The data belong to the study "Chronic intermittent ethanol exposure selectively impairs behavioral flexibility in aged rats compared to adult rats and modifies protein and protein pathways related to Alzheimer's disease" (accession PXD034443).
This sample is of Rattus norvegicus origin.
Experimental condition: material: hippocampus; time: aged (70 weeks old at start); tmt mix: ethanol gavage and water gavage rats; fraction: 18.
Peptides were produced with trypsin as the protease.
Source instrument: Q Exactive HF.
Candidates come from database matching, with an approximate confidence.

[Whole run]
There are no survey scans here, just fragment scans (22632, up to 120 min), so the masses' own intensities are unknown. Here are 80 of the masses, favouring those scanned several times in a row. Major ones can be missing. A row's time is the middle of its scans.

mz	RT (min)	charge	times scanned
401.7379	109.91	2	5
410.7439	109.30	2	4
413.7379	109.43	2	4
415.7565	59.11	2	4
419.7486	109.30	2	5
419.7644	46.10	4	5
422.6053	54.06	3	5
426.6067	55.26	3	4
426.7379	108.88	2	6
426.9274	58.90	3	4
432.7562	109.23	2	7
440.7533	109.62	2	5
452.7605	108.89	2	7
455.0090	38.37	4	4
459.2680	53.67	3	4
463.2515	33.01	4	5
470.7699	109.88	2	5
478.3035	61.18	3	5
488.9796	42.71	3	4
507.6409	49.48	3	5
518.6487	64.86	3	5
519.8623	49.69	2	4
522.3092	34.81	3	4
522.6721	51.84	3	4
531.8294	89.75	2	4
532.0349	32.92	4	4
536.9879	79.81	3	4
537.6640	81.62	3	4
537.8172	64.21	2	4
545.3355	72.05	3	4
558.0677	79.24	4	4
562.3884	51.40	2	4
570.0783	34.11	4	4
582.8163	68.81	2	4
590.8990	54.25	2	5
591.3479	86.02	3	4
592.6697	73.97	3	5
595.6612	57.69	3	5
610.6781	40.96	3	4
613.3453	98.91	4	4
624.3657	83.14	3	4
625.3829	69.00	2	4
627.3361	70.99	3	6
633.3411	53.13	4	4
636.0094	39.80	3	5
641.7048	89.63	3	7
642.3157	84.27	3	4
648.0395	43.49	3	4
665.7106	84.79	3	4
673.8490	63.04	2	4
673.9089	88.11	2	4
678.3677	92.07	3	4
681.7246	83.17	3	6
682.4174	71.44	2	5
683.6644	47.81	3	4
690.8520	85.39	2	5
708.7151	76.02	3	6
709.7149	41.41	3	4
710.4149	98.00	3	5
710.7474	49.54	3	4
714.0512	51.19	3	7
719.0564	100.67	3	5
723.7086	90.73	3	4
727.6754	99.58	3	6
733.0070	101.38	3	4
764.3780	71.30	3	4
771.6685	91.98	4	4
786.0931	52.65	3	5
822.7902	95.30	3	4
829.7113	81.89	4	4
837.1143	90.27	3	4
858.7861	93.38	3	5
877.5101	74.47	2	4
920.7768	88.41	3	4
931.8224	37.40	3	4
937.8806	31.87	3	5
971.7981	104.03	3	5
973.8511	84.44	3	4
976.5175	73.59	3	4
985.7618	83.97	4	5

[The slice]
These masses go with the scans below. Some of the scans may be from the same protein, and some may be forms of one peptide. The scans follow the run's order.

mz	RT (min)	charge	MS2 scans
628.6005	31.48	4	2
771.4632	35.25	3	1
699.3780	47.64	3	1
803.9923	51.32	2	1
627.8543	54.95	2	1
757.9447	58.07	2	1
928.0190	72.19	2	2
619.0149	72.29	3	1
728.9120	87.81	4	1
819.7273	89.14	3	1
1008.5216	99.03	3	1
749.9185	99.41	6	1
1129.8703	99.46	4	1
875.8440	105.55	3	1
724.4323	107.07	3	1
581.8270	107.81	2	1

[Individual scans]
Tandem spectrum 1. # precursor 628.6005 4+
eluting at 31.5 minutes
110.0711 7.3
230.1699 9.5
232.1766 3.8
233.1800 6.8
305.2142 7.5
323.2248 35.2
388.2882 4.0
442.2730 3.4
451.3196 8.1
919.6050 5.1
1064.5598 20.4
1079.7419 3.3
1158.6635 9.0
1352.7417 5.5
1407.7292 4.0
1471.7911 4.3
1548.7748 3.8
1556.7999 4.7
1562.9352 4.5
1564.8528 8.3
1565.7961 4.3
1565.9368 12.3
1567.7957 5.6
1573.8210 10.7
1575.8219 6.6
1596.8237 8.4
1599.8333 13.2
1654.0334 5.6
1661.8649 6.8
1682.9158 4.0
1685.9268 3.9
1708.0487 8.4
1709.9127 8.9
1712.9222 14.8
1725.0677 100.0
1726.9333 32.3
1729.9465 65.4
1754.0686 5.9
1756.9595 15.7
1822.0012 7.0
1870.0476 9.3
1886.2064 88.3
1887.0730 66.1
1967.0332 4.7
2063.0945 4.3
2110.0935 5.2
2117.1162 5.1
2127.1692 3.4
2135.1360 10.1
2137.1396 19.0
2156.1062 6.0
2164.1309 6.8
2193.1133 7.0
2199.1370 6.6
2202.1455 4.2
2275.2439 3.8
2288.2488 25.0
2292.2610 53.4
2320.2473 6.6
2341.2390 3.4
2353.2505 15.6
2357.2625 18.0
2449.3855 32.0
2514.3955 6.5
Candidate: no peptide assigned

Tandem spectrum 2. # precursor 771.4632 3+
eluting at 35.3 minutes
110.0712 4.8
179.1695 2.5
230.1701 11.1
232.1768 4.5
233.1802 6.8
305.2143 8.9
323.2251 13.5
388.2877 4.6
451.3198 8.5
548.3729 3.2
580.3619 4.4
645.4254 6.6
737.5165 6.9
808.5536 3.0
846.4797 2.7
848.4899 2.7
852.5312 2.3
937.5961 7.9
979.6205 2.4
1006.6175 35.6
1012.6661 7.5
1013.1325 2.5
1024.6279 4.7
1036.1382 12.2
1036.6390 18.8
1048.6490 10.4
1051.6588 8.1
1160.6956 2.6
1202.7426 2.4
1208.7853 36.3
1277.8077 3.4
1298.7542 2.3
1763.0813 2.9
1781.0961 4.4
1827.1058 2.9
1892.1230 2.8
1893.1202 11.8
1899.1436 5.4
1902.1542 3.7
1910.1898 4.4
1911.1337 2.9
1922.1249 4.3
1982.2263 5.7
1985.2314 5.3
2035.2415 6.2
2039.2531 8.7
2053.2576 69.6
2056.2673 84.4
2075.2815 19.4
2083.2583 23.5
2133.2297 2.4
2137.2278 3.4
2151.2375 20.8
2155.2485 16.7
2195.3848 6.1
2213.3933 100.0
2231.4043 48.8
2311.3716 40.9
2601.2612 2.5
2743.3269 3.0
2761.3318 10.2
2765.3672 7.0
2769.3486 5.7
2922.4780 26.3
Candidate: [+304.2071]-K[+304.2071]AES[+79.9663]PVK[+304.2071]EK[+304.2071] 90%
Annotated peaks: whole tag 305.2143, y(1) 451.3198, y(2) 580.3619, b(1) 737.5165, b(2) 808.5536, b(3) 937.5961, b(4)-H3PO4 1006.6175, y(3) 1012.6661, b(6)-H3PO4 1202.7426, y(5) 1208.7853, y(6)-H3PO4 1277.8077

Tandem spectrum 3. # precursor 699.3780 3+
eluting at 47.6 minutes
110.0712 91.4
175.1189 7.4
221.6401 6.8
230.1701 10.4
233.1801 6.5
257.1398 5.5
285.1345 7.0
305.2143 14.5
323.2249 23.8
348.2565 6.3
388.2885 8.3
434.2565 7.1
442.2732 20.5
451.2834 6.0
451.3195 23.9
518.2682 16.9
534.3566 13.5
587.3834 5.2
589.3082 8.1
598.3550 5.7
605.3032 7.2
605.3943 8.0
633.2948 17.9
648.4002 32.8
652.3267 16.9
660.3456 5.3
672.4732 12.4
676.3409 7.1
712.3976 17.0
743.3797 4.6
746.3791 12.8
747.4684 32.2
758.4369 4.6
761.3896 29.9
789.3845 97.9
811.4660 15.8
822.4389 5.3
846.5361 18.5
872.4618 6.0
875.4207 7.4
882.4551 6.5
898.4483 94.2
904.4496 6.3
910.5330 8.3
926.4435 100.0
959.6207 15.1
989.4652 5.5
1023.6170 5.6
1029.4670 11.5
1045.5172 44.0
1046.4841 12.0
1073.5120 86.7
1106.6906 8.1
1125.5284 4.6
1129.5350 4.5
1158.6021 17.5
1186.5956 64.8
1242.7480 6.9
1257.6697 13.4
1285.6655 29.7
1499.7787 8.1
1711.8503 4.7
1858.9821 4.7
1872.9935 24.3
Candidate: [+304.2071]-EW[+31.9898]HHFLVVNM[+15.9949]K[+304.2071] 90%
Annotated peaks: Imm-H 110.0712, int(HF-CO) 257.1398, int(HF) 285.1345, whole tag 305.2143, b(1) 434.2565, y(1) 451.3195, y(2)-CH4SO 534.3566, y(2) 598.3550, y(3)-CH4SO 648.4002, b(2) 652.3267, y(3) 712.3976, y(4)-CH4SO 747.4684, a(3) 761.3896, b(3) 789.3845, y(4) 811.4660, y(5)-CH4SO 846.5361, a(4) 898.4483, y(5) 910.5330, b(4) 926.4435, y(6)-CH4SO 959.6207, y(6) 1023.6170, a(5) 1045.5172, b(5) 1073.5120, y(7)-CH4SO 1106.6906, a(6) 1158.6021, b(6) 1186.5956, a(7) 1257.6697, b(7) 1285.6655

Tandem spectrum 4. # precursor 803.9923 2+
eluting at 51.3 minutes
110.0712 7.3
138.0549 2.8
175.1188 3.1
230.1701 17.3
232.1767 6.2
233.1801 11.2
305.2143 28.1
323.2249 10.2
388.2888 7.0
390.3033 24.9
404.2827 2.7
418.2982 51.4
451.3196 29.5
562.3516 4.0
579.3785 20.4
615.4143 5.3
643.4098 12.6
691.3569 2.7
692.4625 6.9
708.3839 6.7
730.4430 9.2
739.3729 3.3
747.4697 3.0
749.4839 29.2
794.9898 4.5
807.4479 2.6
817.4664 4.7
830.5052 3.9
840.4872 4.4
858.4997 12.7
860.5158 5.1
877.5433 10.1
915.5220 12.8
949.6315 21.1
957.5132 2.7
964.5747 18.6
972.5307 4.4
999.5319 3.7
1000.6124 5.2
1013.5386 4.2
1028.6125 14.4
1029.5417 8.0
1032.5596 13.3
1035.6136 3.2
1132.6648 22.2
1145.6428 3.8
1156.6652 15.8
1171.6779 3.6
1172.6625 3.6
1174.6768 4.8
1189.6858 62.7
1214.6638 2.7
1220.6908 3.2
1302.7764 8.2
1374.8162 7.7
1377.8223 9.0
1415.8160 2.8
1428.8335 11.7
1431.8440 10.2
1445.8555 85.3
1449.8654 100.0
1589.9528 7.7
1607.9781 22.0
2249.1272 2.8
Candidate: [+304.2071]-IGPASQGLQK[+304.2071] 99%
Annotated peaks: whole tag 305.2143, a(1) 390.3033, b(1) 418.2982, y(1) 451.3196, y(2)-NH3 562.3516, y(2) 579.3785, a(4) 615.4143, b(4) 643.4098, y(3) 692.4625, b(5) 730.4430, y(4) 749.4839, precursor-H2O^2 794.9898, a(6) 830.5052, b(6)-H2O 840.4872, b(6) 858.4997, y(5)-NH3 860.5158, y(5) 877.5433, b(7) 915.5220, y(6) 964.5747, a(8) 1000.6124, b(8) 1028.6125, y(7) 1035.6136, y(8) 1132.6648, b(9) 1156.6652, y(9)-H2O 1171.6779, y(9)-NH3 1172.6625, y(9) 1189.6858

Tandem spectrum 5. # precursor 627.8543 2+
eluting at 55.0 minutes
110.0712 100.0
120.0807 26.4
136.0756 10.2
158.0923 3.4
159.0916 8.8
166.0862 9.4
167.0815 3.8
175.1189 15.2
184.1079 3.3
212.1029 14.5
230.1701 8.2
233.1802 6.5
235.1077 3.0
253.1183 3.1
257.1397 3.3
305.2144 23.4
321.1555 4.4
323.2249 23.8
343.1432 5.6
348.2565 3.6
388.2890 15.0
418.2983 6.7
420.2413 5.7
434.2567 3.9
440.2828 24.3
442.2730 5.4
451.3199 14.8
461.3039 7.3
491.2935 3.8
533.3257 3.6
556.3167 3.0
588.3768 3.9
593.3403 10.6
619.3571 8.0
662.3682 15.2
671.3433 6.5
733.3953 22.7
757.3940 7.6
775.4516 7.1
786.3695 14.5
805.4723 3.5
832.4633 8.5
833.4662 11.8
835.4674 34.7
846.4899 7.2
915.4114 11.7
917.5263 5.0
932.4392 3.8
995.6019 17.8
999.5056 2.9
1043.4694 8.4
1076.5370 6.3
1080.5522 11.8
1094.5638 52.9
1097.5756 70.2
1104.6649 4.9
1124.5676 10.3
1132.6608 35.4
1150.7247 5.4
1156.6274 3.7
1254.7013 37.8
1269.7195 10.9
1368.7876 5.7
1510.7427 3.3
Candidate: [+304.2071]-DIEIAAYR 85%
Annotated peaks: Imm-Y 136.0756, y(1)-NH3 158.0923, y(1) 175.1189, whole tag 305.2144, y(2)-NH3 321.1555, b(1) 420.2413, b(2) 533.3257, y(5) 593.3403, b(3) 662.3682, b(4) 775.4516, y(7) 835.4674, b(5) 846.4899, b(6) 917.5263, precursor 1254.7013

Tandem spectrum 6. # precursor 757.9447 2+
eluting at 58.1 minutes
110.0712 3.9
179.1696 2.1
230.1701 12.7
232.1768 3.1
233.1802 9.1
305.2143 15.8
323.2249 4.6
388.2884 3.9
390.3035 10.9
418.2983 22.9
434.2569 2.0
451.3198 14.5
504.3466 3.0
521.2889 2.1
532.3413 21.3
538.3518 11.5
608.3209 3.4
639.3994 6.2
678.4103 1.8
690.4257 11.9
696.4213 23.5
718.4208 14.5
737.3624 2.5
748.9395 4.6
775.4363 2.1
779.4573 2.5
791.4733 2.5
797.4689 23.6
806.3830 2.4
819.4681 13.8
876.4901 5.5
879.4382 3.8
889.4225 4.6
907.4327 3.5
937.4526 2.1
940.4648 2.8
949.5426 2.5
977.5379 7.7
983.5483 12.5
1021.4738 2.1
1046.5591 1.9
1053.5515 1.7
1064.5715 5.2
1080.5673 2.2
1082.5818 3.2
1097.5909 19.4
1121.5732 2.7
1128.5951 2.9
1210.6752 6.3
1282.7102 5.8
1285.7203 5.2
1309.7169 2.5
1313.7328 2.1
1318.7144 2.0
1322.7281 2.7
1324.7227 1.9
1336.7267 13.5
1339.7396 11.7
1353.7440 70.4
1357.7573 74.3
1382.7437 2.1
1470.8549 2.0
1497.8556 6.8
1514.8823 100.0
Candidate: [+304.2071]-LNWTGTSK[+304.2071] 99%
Annotated peaks: whole tag 305.2143, a(1) 390.3035, b(1) 418.2983, y(1) 451.3198, a(2) 504.3466, b(2) 532.3413, y(2) 538.3518, y(3) 639.3994, y(4)-H2O 678.4103, a(3) 690.4257, y(4) 696.4213, b(3) 718.4208, precursor-H2O^2 748.9395, y(5)-H2O 779.4573, a(4) 791.4733, y(5) 797.4689, b(4) 819.4681, b(5) 876.4901, a(6) 949.5426, b(6) 977.5379, y(6) 983.5483, b(7)-H2O 1046.5591, b(7) 1064.5715, y(7)-NH3 1080.5673, y(7) 1097.5909, precursor 1514.8823

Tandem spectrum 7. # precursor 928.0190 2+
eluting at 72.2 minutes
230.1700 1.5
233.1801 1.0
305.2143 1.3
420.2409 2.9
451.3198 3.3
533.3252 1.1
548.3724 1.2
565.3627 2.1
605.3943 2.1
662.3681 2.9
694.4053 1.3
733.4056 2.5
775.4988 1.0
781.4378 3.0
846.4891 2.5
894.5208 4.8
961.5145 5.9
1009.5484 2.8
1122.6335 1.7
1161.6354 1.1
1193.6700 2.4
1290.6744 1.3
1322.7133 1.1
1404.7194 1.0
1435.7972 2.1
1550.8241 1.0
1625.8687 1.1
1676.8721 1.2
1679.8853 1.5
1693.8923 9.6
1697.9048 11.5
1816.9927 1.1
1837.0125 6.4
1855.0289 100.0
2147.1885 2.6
Candidate: [+304.2071]-DLEALDLSENK[+304.2071] 99%
Annotated peaks: whole tag 305.2143, b(1) 420.2409, y(1) 451.3198, b(2) 533.3252, y(2) 565.3627, b(3) 662.3681, y(3) 694.4053, b(4) 733.4056, y(4) 781.4378, b(5) 846.4891, y(5) 894.5208, b(6) 961.5145, y(6) 1009.5484, y(7) 1122.6335, b(8) 1161.6354, y(8) 1193.6700, b(9) 1290.6744, y(9) 1322.7133, b(10) 1404.7194, y(10) 1435.7972, precursor 1855.0289

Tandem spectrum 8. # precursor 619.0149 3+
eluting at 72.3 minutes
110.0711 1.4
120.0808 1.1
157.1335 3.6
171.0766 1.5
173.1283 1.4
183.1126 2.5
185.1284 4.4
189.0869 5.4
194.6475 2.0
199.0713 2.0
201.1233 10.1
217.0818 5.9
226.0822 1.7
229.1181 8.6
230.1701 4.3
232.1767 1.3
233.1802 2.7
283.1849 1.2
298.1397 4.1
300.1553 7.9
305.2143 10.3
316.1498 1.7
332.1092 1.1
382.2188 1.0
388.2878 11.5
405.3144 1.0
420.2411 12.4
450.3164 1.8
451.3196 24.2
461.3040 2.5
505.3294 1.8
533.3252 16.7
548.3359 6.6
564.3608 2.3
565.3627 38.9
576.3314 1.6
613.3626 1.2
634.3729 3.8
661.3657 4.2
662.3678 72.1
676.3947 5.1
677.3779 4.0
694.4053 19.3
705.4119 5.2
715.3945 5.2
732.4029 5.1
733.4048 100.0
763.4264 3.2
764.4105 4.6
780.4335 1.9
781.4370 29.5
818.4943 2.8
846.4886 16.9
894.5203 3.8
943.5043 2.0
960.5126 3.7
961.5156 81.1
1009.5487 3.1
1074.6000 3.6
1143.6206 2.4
The same neutral mass as scan 7, in a different charge state and at about the same time. The peaks in common include that scan's b(5), b(6), y(1), y(2), y(3), y(4), y(5) and y(6).
Candidate: [+304.2071]-DLEALDLSENK[+304.2071] 99%
Annotated peaks: int(AL-CO) 157.1335, int(LS-CO) 173.1283, int(LS-H2O) 183.1126, int(AL) 185.1284, int(SE-CO) 189.0869, int(SE-H2O) 199.0713, int(LS) 201.1233, int(SE) 217.0818, int(LD) 229.1181, y(2)^2 283.1849, int(DLS-H2O) 298.1397, int(ALD) 300.1553, whole tag 305.2143, int(DLS) 316.1498, y(4)-H2O^2 382.2188, b(1) 420.2411, y(1) 451.3196, a(2) 505.3294, b(2) 533.3252, y(2)-NH3 548.3359, y(2) 565.3627, a(3) 634.3729, b(3) 662.3678, y(3)-H2O 676.3947, y(3)-NH3 677.3779, y(3) 694.4053, a(4) 705.4119, b(4)-H2O 715.3945, b(4) 733.4048, y(4)-H2O 763.4264, y(4)-NH3 764.4105, y(4) 781.4370, a(5) 818.4943, b(5) 846.4886, y(5) 894.5203, b(6)-H2O 943.5043, b(6) 961.5156, y(6) 1009.5487, b(7) 1074.6000, b(8)-H2O 1143.6206

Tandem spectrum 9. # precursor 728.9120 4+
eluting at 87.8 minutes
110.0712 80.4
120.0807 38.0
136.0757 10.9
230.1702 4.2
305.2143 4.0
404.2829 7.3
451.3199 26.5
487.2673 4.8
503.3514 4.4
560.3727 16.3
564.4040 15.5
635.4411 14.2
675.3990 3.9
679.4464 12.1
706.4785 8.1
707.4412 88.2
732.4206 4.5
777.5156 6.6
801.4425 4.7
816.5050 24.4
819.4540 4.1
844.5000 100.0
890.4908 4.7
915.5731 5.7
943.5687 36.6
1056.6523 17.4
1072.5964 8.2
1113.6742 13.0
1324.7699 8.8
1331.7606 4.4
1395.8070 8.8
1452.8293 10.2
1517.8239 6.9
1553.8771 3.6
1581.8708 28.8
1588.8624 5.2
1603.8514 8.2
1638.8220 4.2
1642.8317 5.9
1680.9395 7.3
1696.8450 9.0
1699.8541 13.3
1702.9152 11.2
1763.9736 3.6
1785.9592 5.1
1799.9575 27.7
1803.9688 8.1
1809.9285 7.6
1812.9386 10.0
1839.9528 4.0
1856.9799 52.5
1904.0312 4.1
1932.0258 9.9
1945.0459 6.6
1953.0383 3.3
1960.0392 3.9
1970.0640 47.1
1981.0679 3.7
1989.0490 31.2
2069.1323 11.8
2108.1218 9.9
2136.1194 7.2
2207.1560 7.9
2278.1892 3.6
Candidate: not identified

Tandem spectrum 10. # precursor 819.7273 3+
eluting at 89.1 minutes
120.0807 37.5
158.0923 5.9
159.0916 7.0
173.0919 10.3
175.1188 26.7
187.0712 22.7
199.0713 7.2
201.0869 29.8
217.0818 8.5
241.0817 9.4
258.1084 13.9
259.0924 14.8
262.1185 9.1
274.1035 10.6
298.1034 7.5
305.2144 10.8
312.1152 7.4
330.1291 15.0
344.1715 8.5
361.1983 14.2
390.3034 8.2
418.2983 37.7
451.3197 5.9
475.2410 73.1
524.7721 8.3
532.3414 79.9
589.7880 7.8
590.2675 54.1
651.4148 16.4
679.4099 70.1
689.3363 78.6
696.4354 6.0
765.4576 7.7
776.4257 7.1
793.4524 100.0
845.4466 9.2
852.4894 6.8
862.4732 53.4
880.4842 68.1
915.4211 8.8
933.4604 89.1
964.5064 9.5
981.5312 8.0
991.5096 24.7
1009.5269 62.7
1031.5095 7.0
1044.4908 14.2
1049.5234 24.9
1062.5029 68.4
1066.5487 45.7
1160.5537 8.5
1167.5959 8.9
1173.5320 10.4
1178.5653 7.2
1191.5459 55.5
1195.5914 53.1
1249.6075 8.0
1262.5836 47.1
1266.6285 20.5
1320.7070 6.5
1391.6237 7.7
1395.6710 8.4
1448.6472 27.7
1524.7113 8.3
Candidate: [+304.2071]-LNFNSEGEAEELMVDNWR 99%
Annotated peaks: Imm-F 120.0807, y(1)-NH3 158.0923, Imm-W 159.0916, int(EA-CO) 173.0919, y(1) 175.1188, int(EG) 187.0712, int(SE-H2O) 199.0713, int(EA) 201.0869, int(SE) 217.0818, int(EE-H2O) 241.0817, int(GEA) 258.1084, int(EE) 259.0924, int(NF) 262.1185, int(SEG) 274.1035, whole tag 305.2144, int(EAE) 330.1291, y(2)-NH3 344.1715, y(2) 361.1983, a(1) 390.3034, b(1) 418.2983, y(3) 475.2410, b(2) 532.3414, y(4) 590.2675, a(3) 651.4148, b(3) 679.4099, y(5) 689.3363, a(4) 765.4576, b(4)-NH3 776.4257, b(4) 793.4524, a(5) 852.4894, b(5)-H2O 862.4732, b(5) 880.4842, y(7) 933.4604, a(6) 981.5312, b(6)-H2O 991.5096, b(6) 1009.5269, y(8)-H2O 1044.4908, b(7)-NH3 1049.5234, y(8) 1062.5029, b(7) 1066.5487, a(8) 1167.5959, y(9)-H2O 1173.5320, b(8)-NH3 1178.5653, y(9) 1191.5459, b(8) 1195.5914, b(9)-NH3 1249.6075, y(10) 1262.5836, b(9) 1266.6285, y(11) 1391.6237, b(10) 1395.6710, y(12) 1448.6472, b(11) 1524.7113

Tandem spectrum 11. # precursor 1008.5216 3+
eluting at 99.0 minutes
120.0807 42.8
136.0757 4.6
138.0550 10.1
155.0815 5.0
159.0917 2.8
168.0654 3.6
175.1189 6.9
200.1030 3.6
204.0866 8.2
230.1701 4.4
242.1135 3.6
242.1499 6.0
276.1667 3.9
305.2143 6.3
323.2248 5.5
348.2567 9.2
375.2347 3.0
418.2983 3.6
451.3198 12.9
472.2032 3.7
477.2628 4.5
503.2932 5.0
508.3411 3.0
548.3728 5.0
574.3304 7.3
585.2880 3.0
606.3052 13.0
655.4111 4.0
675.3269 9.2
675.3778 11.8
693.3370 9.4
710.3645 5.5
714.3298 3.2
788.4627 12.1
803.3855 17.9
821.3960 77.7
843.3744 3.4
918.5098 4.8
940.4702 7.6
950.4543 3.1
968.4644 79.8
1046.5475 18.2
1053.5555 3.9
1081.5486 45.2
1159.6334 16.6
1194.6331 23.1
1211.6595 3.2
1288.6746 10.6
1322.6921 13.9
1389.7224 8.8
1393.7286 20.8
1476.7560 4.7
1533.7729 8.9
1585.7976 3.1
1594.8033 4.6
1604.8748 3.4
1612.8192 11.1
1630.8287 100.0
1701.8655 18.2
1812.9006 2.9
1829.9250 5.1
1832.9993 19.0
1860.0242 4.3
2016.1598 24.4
Candidate: [+304.2071]-GDESQFLLQAPGSTELEELTAQVTR 99%
Annotated peaks: Imm-F 120.0807, int(PG) 155.0815, y(1) 175.1189, int(QA) 200.1030, int(PGS) 242.1135, int(LQ) 242.1499, y(2) 276.1667, whole tag 305.2143, y(3) 375.2347, int(PGSTE) 472.2032, b(2) 477.2628, y(4) 503.2932, y(5) 574.3304, int(PGSTEL) 585.2880, b(3) 606.3052, b(4)-H2O 675.3269, y(6) 675.3778, b(4) 693.3370, y(7) 788.4627, b(5)-H2O 803.3855, b(5) 821.3960, a(6) 940.4702, b(6)-H2O 950.4543, b(6) 968.4644, y(9) 1046.5475, a(7) 1053.5555, b(7) 1081.5486, y(10) 1159.6334, b(8) 1194.6331, y(11) 1288.6746, b(9) 1322.6921, y(12) 1389.7224, b(10) 1393.7286, y(13) 1476.7560, y(14) 1533.7729, y(15)-H2O 1612.8192, y(15) 1630.8287, y(16) 1701.8655, y(17)-NH3 1812.9006, y(17) 1829.9250

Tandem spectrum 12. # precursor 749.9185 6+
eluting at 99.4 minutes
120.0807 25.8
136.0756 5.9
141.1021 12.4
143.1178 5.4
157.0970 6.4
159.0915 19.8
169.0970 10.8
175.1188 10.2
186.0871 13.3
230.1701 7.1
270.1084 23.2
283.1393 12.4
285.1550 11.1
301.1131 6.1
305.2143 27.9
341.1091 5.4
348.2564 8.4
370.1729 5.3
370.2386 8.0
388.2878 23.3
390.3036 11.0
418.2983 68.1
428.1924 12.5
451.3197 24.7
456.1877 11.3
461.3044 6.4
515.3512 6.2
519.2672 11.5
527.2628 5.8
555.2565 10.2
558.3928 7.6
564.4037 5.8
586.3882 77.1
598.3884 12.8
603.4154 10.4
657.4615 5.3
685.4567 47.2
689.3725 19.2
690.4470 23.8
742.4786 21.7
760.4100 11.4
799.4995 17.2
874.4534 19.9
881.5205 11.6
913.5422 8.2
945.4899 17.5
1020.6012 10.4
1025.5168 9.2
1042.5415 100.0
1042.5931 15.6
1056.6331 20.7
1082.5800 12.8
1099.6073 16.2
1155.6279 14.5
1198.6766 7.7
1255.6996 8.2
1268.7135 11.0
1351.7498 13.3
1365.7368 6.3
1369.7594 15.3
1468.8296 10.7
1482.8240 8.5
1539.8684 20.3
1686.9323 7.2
Candidate: [+304.2071]-LPAVGGNEGVGQVIAVGSSVSGLK[+304.2071]PGDWVIPANAGLGTWR 99%
Annotated peaks: int(PA-CO) 141.1021, int(VG) 157.0970, Imm-W 159.0915, int(PA) 169.0970, y(1) 175.1188, int(GQ) 186.0871, int(PGD) 270.1084, int(PAN) 283.1393, int(VGQ) 285.1550, int(GNE) 301.1131, whole tag 305.2143, a(1) 390.3036, b(1) 418.2983, int(PGDW) 456.1877, b(2) 515.3512, y(4) 519.2672, int(PGDWV) 555.2565, a(3) 558.3928, b(3) 586.3882, int(GLK[+304.2071]) 603.4154, a(4) 657.4615, b(4) 685.4567, y(6) 689.3725, int(SGLK[+304.2071]) 690.4470, b(5) 742.4786, y(7) 760.4100, b(6) 799.4995, y(8) 874.4534, b(7) 913.5422, y(9) 945.4899, y(10)-NH3 1025.5168, y(10) 1042.5415, b(8) 1042.5931, b(9)-NH3 1082.5800, b(9) 1099.6073, y(11) 1155.6279, b(10) 1198.6766, b(11) 1255.6996, b(12)-H2O 1365.7368, b(13) 1482.8240

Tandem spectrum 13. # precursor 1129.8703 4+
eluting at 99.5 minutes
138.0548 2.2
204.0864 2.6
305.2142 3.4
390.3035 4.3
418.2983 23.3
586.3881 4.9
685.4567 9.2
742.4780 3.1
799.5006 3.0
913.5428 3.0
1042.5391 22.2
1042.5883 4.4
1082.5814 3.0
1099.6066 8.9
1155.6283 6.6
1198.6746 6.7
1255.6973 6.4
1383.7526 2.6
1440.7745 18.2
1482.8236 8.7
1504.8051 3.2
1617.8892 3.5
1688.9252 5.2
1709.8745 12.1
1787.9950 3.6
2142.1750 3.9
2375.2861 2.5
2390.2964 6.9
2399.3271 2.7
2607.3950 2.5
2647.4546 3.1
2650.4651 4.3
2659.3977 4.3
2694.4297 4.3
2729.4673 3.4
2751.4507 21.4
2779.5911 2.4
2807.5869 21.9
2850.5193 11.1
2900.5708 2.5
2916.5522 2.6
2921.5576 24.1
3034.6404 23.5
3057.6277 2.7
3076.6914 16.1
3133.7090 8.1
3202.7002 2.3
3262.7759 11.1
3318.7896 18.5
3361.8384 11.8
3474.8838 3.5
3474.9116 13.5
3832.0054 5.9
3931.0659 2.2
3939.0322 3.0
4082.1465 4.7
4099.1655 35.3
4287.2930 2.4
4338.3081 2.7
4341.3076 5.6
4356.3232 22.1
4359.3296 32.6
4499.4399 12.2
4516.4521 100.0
Candidate: unassigned

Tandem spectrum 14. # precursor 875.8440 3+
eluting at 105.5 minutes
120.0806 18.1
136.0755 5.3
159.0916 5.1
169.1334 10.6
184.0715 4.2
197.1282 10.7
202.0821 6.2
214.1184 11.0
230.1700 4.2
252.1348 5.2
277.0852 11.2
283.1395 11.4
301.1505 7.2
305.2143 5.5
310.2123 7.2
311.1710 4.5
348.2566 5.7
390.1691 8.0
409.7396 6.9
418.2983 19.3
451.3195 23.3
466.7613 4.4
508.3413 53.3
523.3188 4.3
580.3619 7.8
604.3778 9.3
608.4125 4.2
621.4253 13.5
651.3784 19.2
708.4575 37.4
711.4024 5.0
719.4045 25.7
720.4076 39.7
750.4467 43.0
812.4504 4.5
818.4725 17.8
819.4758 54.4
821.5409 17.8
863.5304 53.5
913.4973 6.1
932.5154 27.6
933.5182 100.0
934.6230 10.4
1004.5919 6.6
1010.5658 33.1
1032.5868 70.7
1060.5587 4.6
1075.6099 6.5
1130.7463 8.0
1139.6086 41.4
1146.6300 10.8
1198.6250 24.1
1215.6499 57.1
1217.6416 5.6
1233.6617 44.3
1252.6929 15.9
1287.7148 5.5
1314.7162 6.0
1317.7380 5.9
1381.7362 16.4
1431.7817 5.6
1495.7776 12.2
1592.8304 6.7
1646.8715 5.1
Candidate: [+304.2071]-AFQVLM[+15.9949]ELENPVLISLGK[+304.2071] 99%
Annotated peaks: Imm-F 120.0806, whole tag 305.2143, int(PVL) 310.2123, int(NPV) 311.1710, a(1) 348.2566, int(LM[+15.9949]E) 390.1691, y(1) 451.3195, y(2) 508.3413, b(2) 523.3188, y(3) 621.4253, b(3) 651.3784, y(4) 708.4575, b(4) 750.4467, y(5) 821.5409, b(5) 863.5304, y(6) 934.6230, b(6) 1010.5658, b(7)-CH4SO 1075.6099, y(8) 1130.7463, b(7) 1139.6086, b(8) 1252.6929, b(9)-CH4SO 1317.7380, b(9) 1381.7362, b(10)-CH4SO 1431.7817, b(10) 1495.7776, b(11) 1592.8304

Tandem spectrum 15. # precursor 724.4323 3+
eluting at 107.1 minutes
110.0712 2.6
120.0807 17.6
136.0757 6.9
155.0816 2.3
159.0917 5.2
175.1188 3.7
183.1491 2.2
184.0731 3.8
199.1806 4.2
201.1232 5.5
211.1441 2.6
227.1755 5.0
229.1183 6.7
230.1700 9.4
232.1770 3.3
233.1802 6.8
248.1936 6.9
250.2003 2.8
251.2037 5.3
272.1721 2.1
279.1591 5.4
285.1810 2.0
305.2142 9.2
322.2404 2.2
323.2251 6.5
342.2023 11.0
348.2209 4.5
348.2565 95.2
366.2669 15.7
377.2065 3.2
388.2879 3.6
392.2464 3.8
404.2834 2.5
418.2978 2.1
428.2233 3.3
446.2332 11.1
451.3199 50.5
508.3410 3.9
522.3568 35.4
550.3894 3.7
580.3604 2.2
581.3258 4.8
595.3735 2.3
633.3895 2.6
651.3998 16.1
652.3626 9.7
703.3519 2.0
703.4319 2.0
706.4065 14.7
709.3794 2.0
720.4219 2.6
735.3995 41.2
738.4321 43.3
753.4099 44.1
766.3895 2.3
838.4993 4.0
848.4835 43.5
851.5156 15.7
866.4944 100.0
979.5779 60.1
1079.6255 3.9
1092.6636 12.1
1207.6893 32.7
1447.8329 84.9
Candidate: [+304.2071]-EFATLIIDILSEAK[+304.2071] 99%
Annotated peaks: Imm-F 120.0807, int(LI-CO) 199.1806, int(LS) 201.1232, int(LI) 227.1755, int(ID) 229.1183, whole tag 305.2142, int(IID) 342.2023, y(1) 451.3199, y(2) 522.3568, b(2) 581.3258, y(3)-H2O 633.3895, y(3) 651.3998, b(3) 652.3626, y(4)-H2O 720.4219, b(4)-H2O 735.3995, y(4) 738.4321, b(4) 753.4099, a(5) 838.4993, b(5)-H2O 848.4835, y(5) 851.5156, b(5) 866.4944, b(6) 979.5779, y(7) 1079.6255, b(7) 1092.6636, b(8) 1207.6893

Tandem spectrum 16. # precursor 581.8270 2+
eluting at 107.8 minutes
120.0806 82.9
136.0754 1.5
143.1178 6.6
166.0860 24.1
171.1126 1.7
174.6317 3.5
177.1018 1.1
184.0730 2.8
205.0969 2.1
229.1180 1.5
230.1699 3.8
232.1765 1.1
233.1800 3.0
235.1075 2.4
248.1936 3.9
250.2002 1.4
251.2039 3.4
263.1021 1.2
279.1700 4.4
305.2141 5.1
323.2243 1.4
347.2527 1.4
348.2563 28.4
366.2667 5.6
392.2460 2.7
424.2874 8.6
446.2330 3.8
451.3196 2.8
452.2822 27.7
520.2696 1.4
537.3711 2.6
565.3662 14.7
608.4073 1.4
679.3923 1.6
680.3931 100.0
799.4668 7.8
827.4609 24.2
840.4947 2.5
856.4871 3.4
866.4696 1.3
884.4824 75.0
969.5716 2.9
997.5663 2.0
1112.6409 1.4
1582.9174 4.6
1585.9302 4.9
Candidate: [+304.2071]-FLDFGLF 99%
Annotated peaks: Imm-F 120.0806, int(GL-CO) 143.1178, y(1) 166.0860, int(GL) 171.1126, int(FG-CO) 177.1018, int(FG) 205.0969, int(LD) 229.1180, int(DF-CO) 235.1075, int(DF) 263.1021, y(2) 279.1700, whole tag 305.2141, a(1) 424.2874, b(1) 452.2822, a(2) 537.3711, b(2) 565.3662, b(3) 680.3931, a(4) 799.4668, b(4) 827.4609, a(5) 856.4871, b(5)-H2O 866.4696, b(5) 884.4824, a(6) 969.5716, b(6) 997.5663

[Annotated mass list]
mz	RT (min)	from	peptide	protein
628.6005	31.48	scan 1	unknown	-
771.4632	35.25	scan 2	[+304.2071]-K[+304.2071]AES[+79.9663]PVK[+304.2071]EK[+304.2071]	Nefm
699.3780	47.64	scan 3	[+304.2071]-EW[+31.9898]HHFLVVNM[+15.9949]K[+304.2071]	Pebp1
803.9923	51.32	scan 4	[+304.2071]-IGPASQGLQK[+304.2071]	Ca2
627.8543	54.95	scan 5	[+304.2071]-DIEIAAYR	Nefm (or a close relative)
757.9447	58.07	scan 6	[+304.2071]-LNWTGTSK[+304.2071]	Ahsa1
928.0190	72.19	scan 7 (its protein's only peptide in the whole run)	[+304.2071]-DLEALDLSENK[+304.2071]	Tbce (rests on one peptide)
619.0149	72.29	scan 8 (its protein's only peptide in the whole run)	[+304.2071]-DLEALDLSENK[+304.2071]	Tbce (rests on one peptide)
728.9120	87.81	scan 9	unknown	-
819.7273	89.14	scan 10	[+304.2071]-LNFNSEGEAEELMVDNWR	Ca2
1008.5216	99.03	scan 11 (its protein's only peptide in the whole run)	[+304.2071]-GDESQFLLQAPGSTELEELTAQVTR	Cfap298 (rests on one peptide)
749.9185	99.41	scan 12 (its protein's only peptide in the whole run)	[+304.2071]-LPAVGGNEGVGQVIAVGSSVSGLK[+304.2071]PGDWVIPANAGLGTWR	Mecr (rests on one peptide)
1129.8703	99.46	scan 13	unknown	-
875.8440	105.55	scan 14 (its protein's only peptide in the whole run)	[+304.2071]-AFQVLM[+15.9949]ELENPVLISLGK[+304.2071]	Lhpp (rests on one peptide)
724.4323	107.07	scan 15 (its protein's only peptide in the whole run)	[+304.2071]-EFATLIIDILSEAK[+304.2071]	Git1 (rests on one peptide)
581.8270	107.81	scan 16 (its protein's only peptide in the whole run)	[+304.2071]-FLDFGLF	Slc16a7 (rests on one peptide)

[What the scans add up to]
- Scans 2 and 5: 2 peptides of Neurofilament medium polypeptide (Nefm, P12839). These scans cover residues 394-401 and 664-672 of its 846 residues. 1 of the peptides could also come from a close relative.
- Scans 4 and 10: 2 peptides of Carbonic anhydrase 2 (Ca2, P27139). These scans cover residues 149-158 and 228-245 of its 260 residues.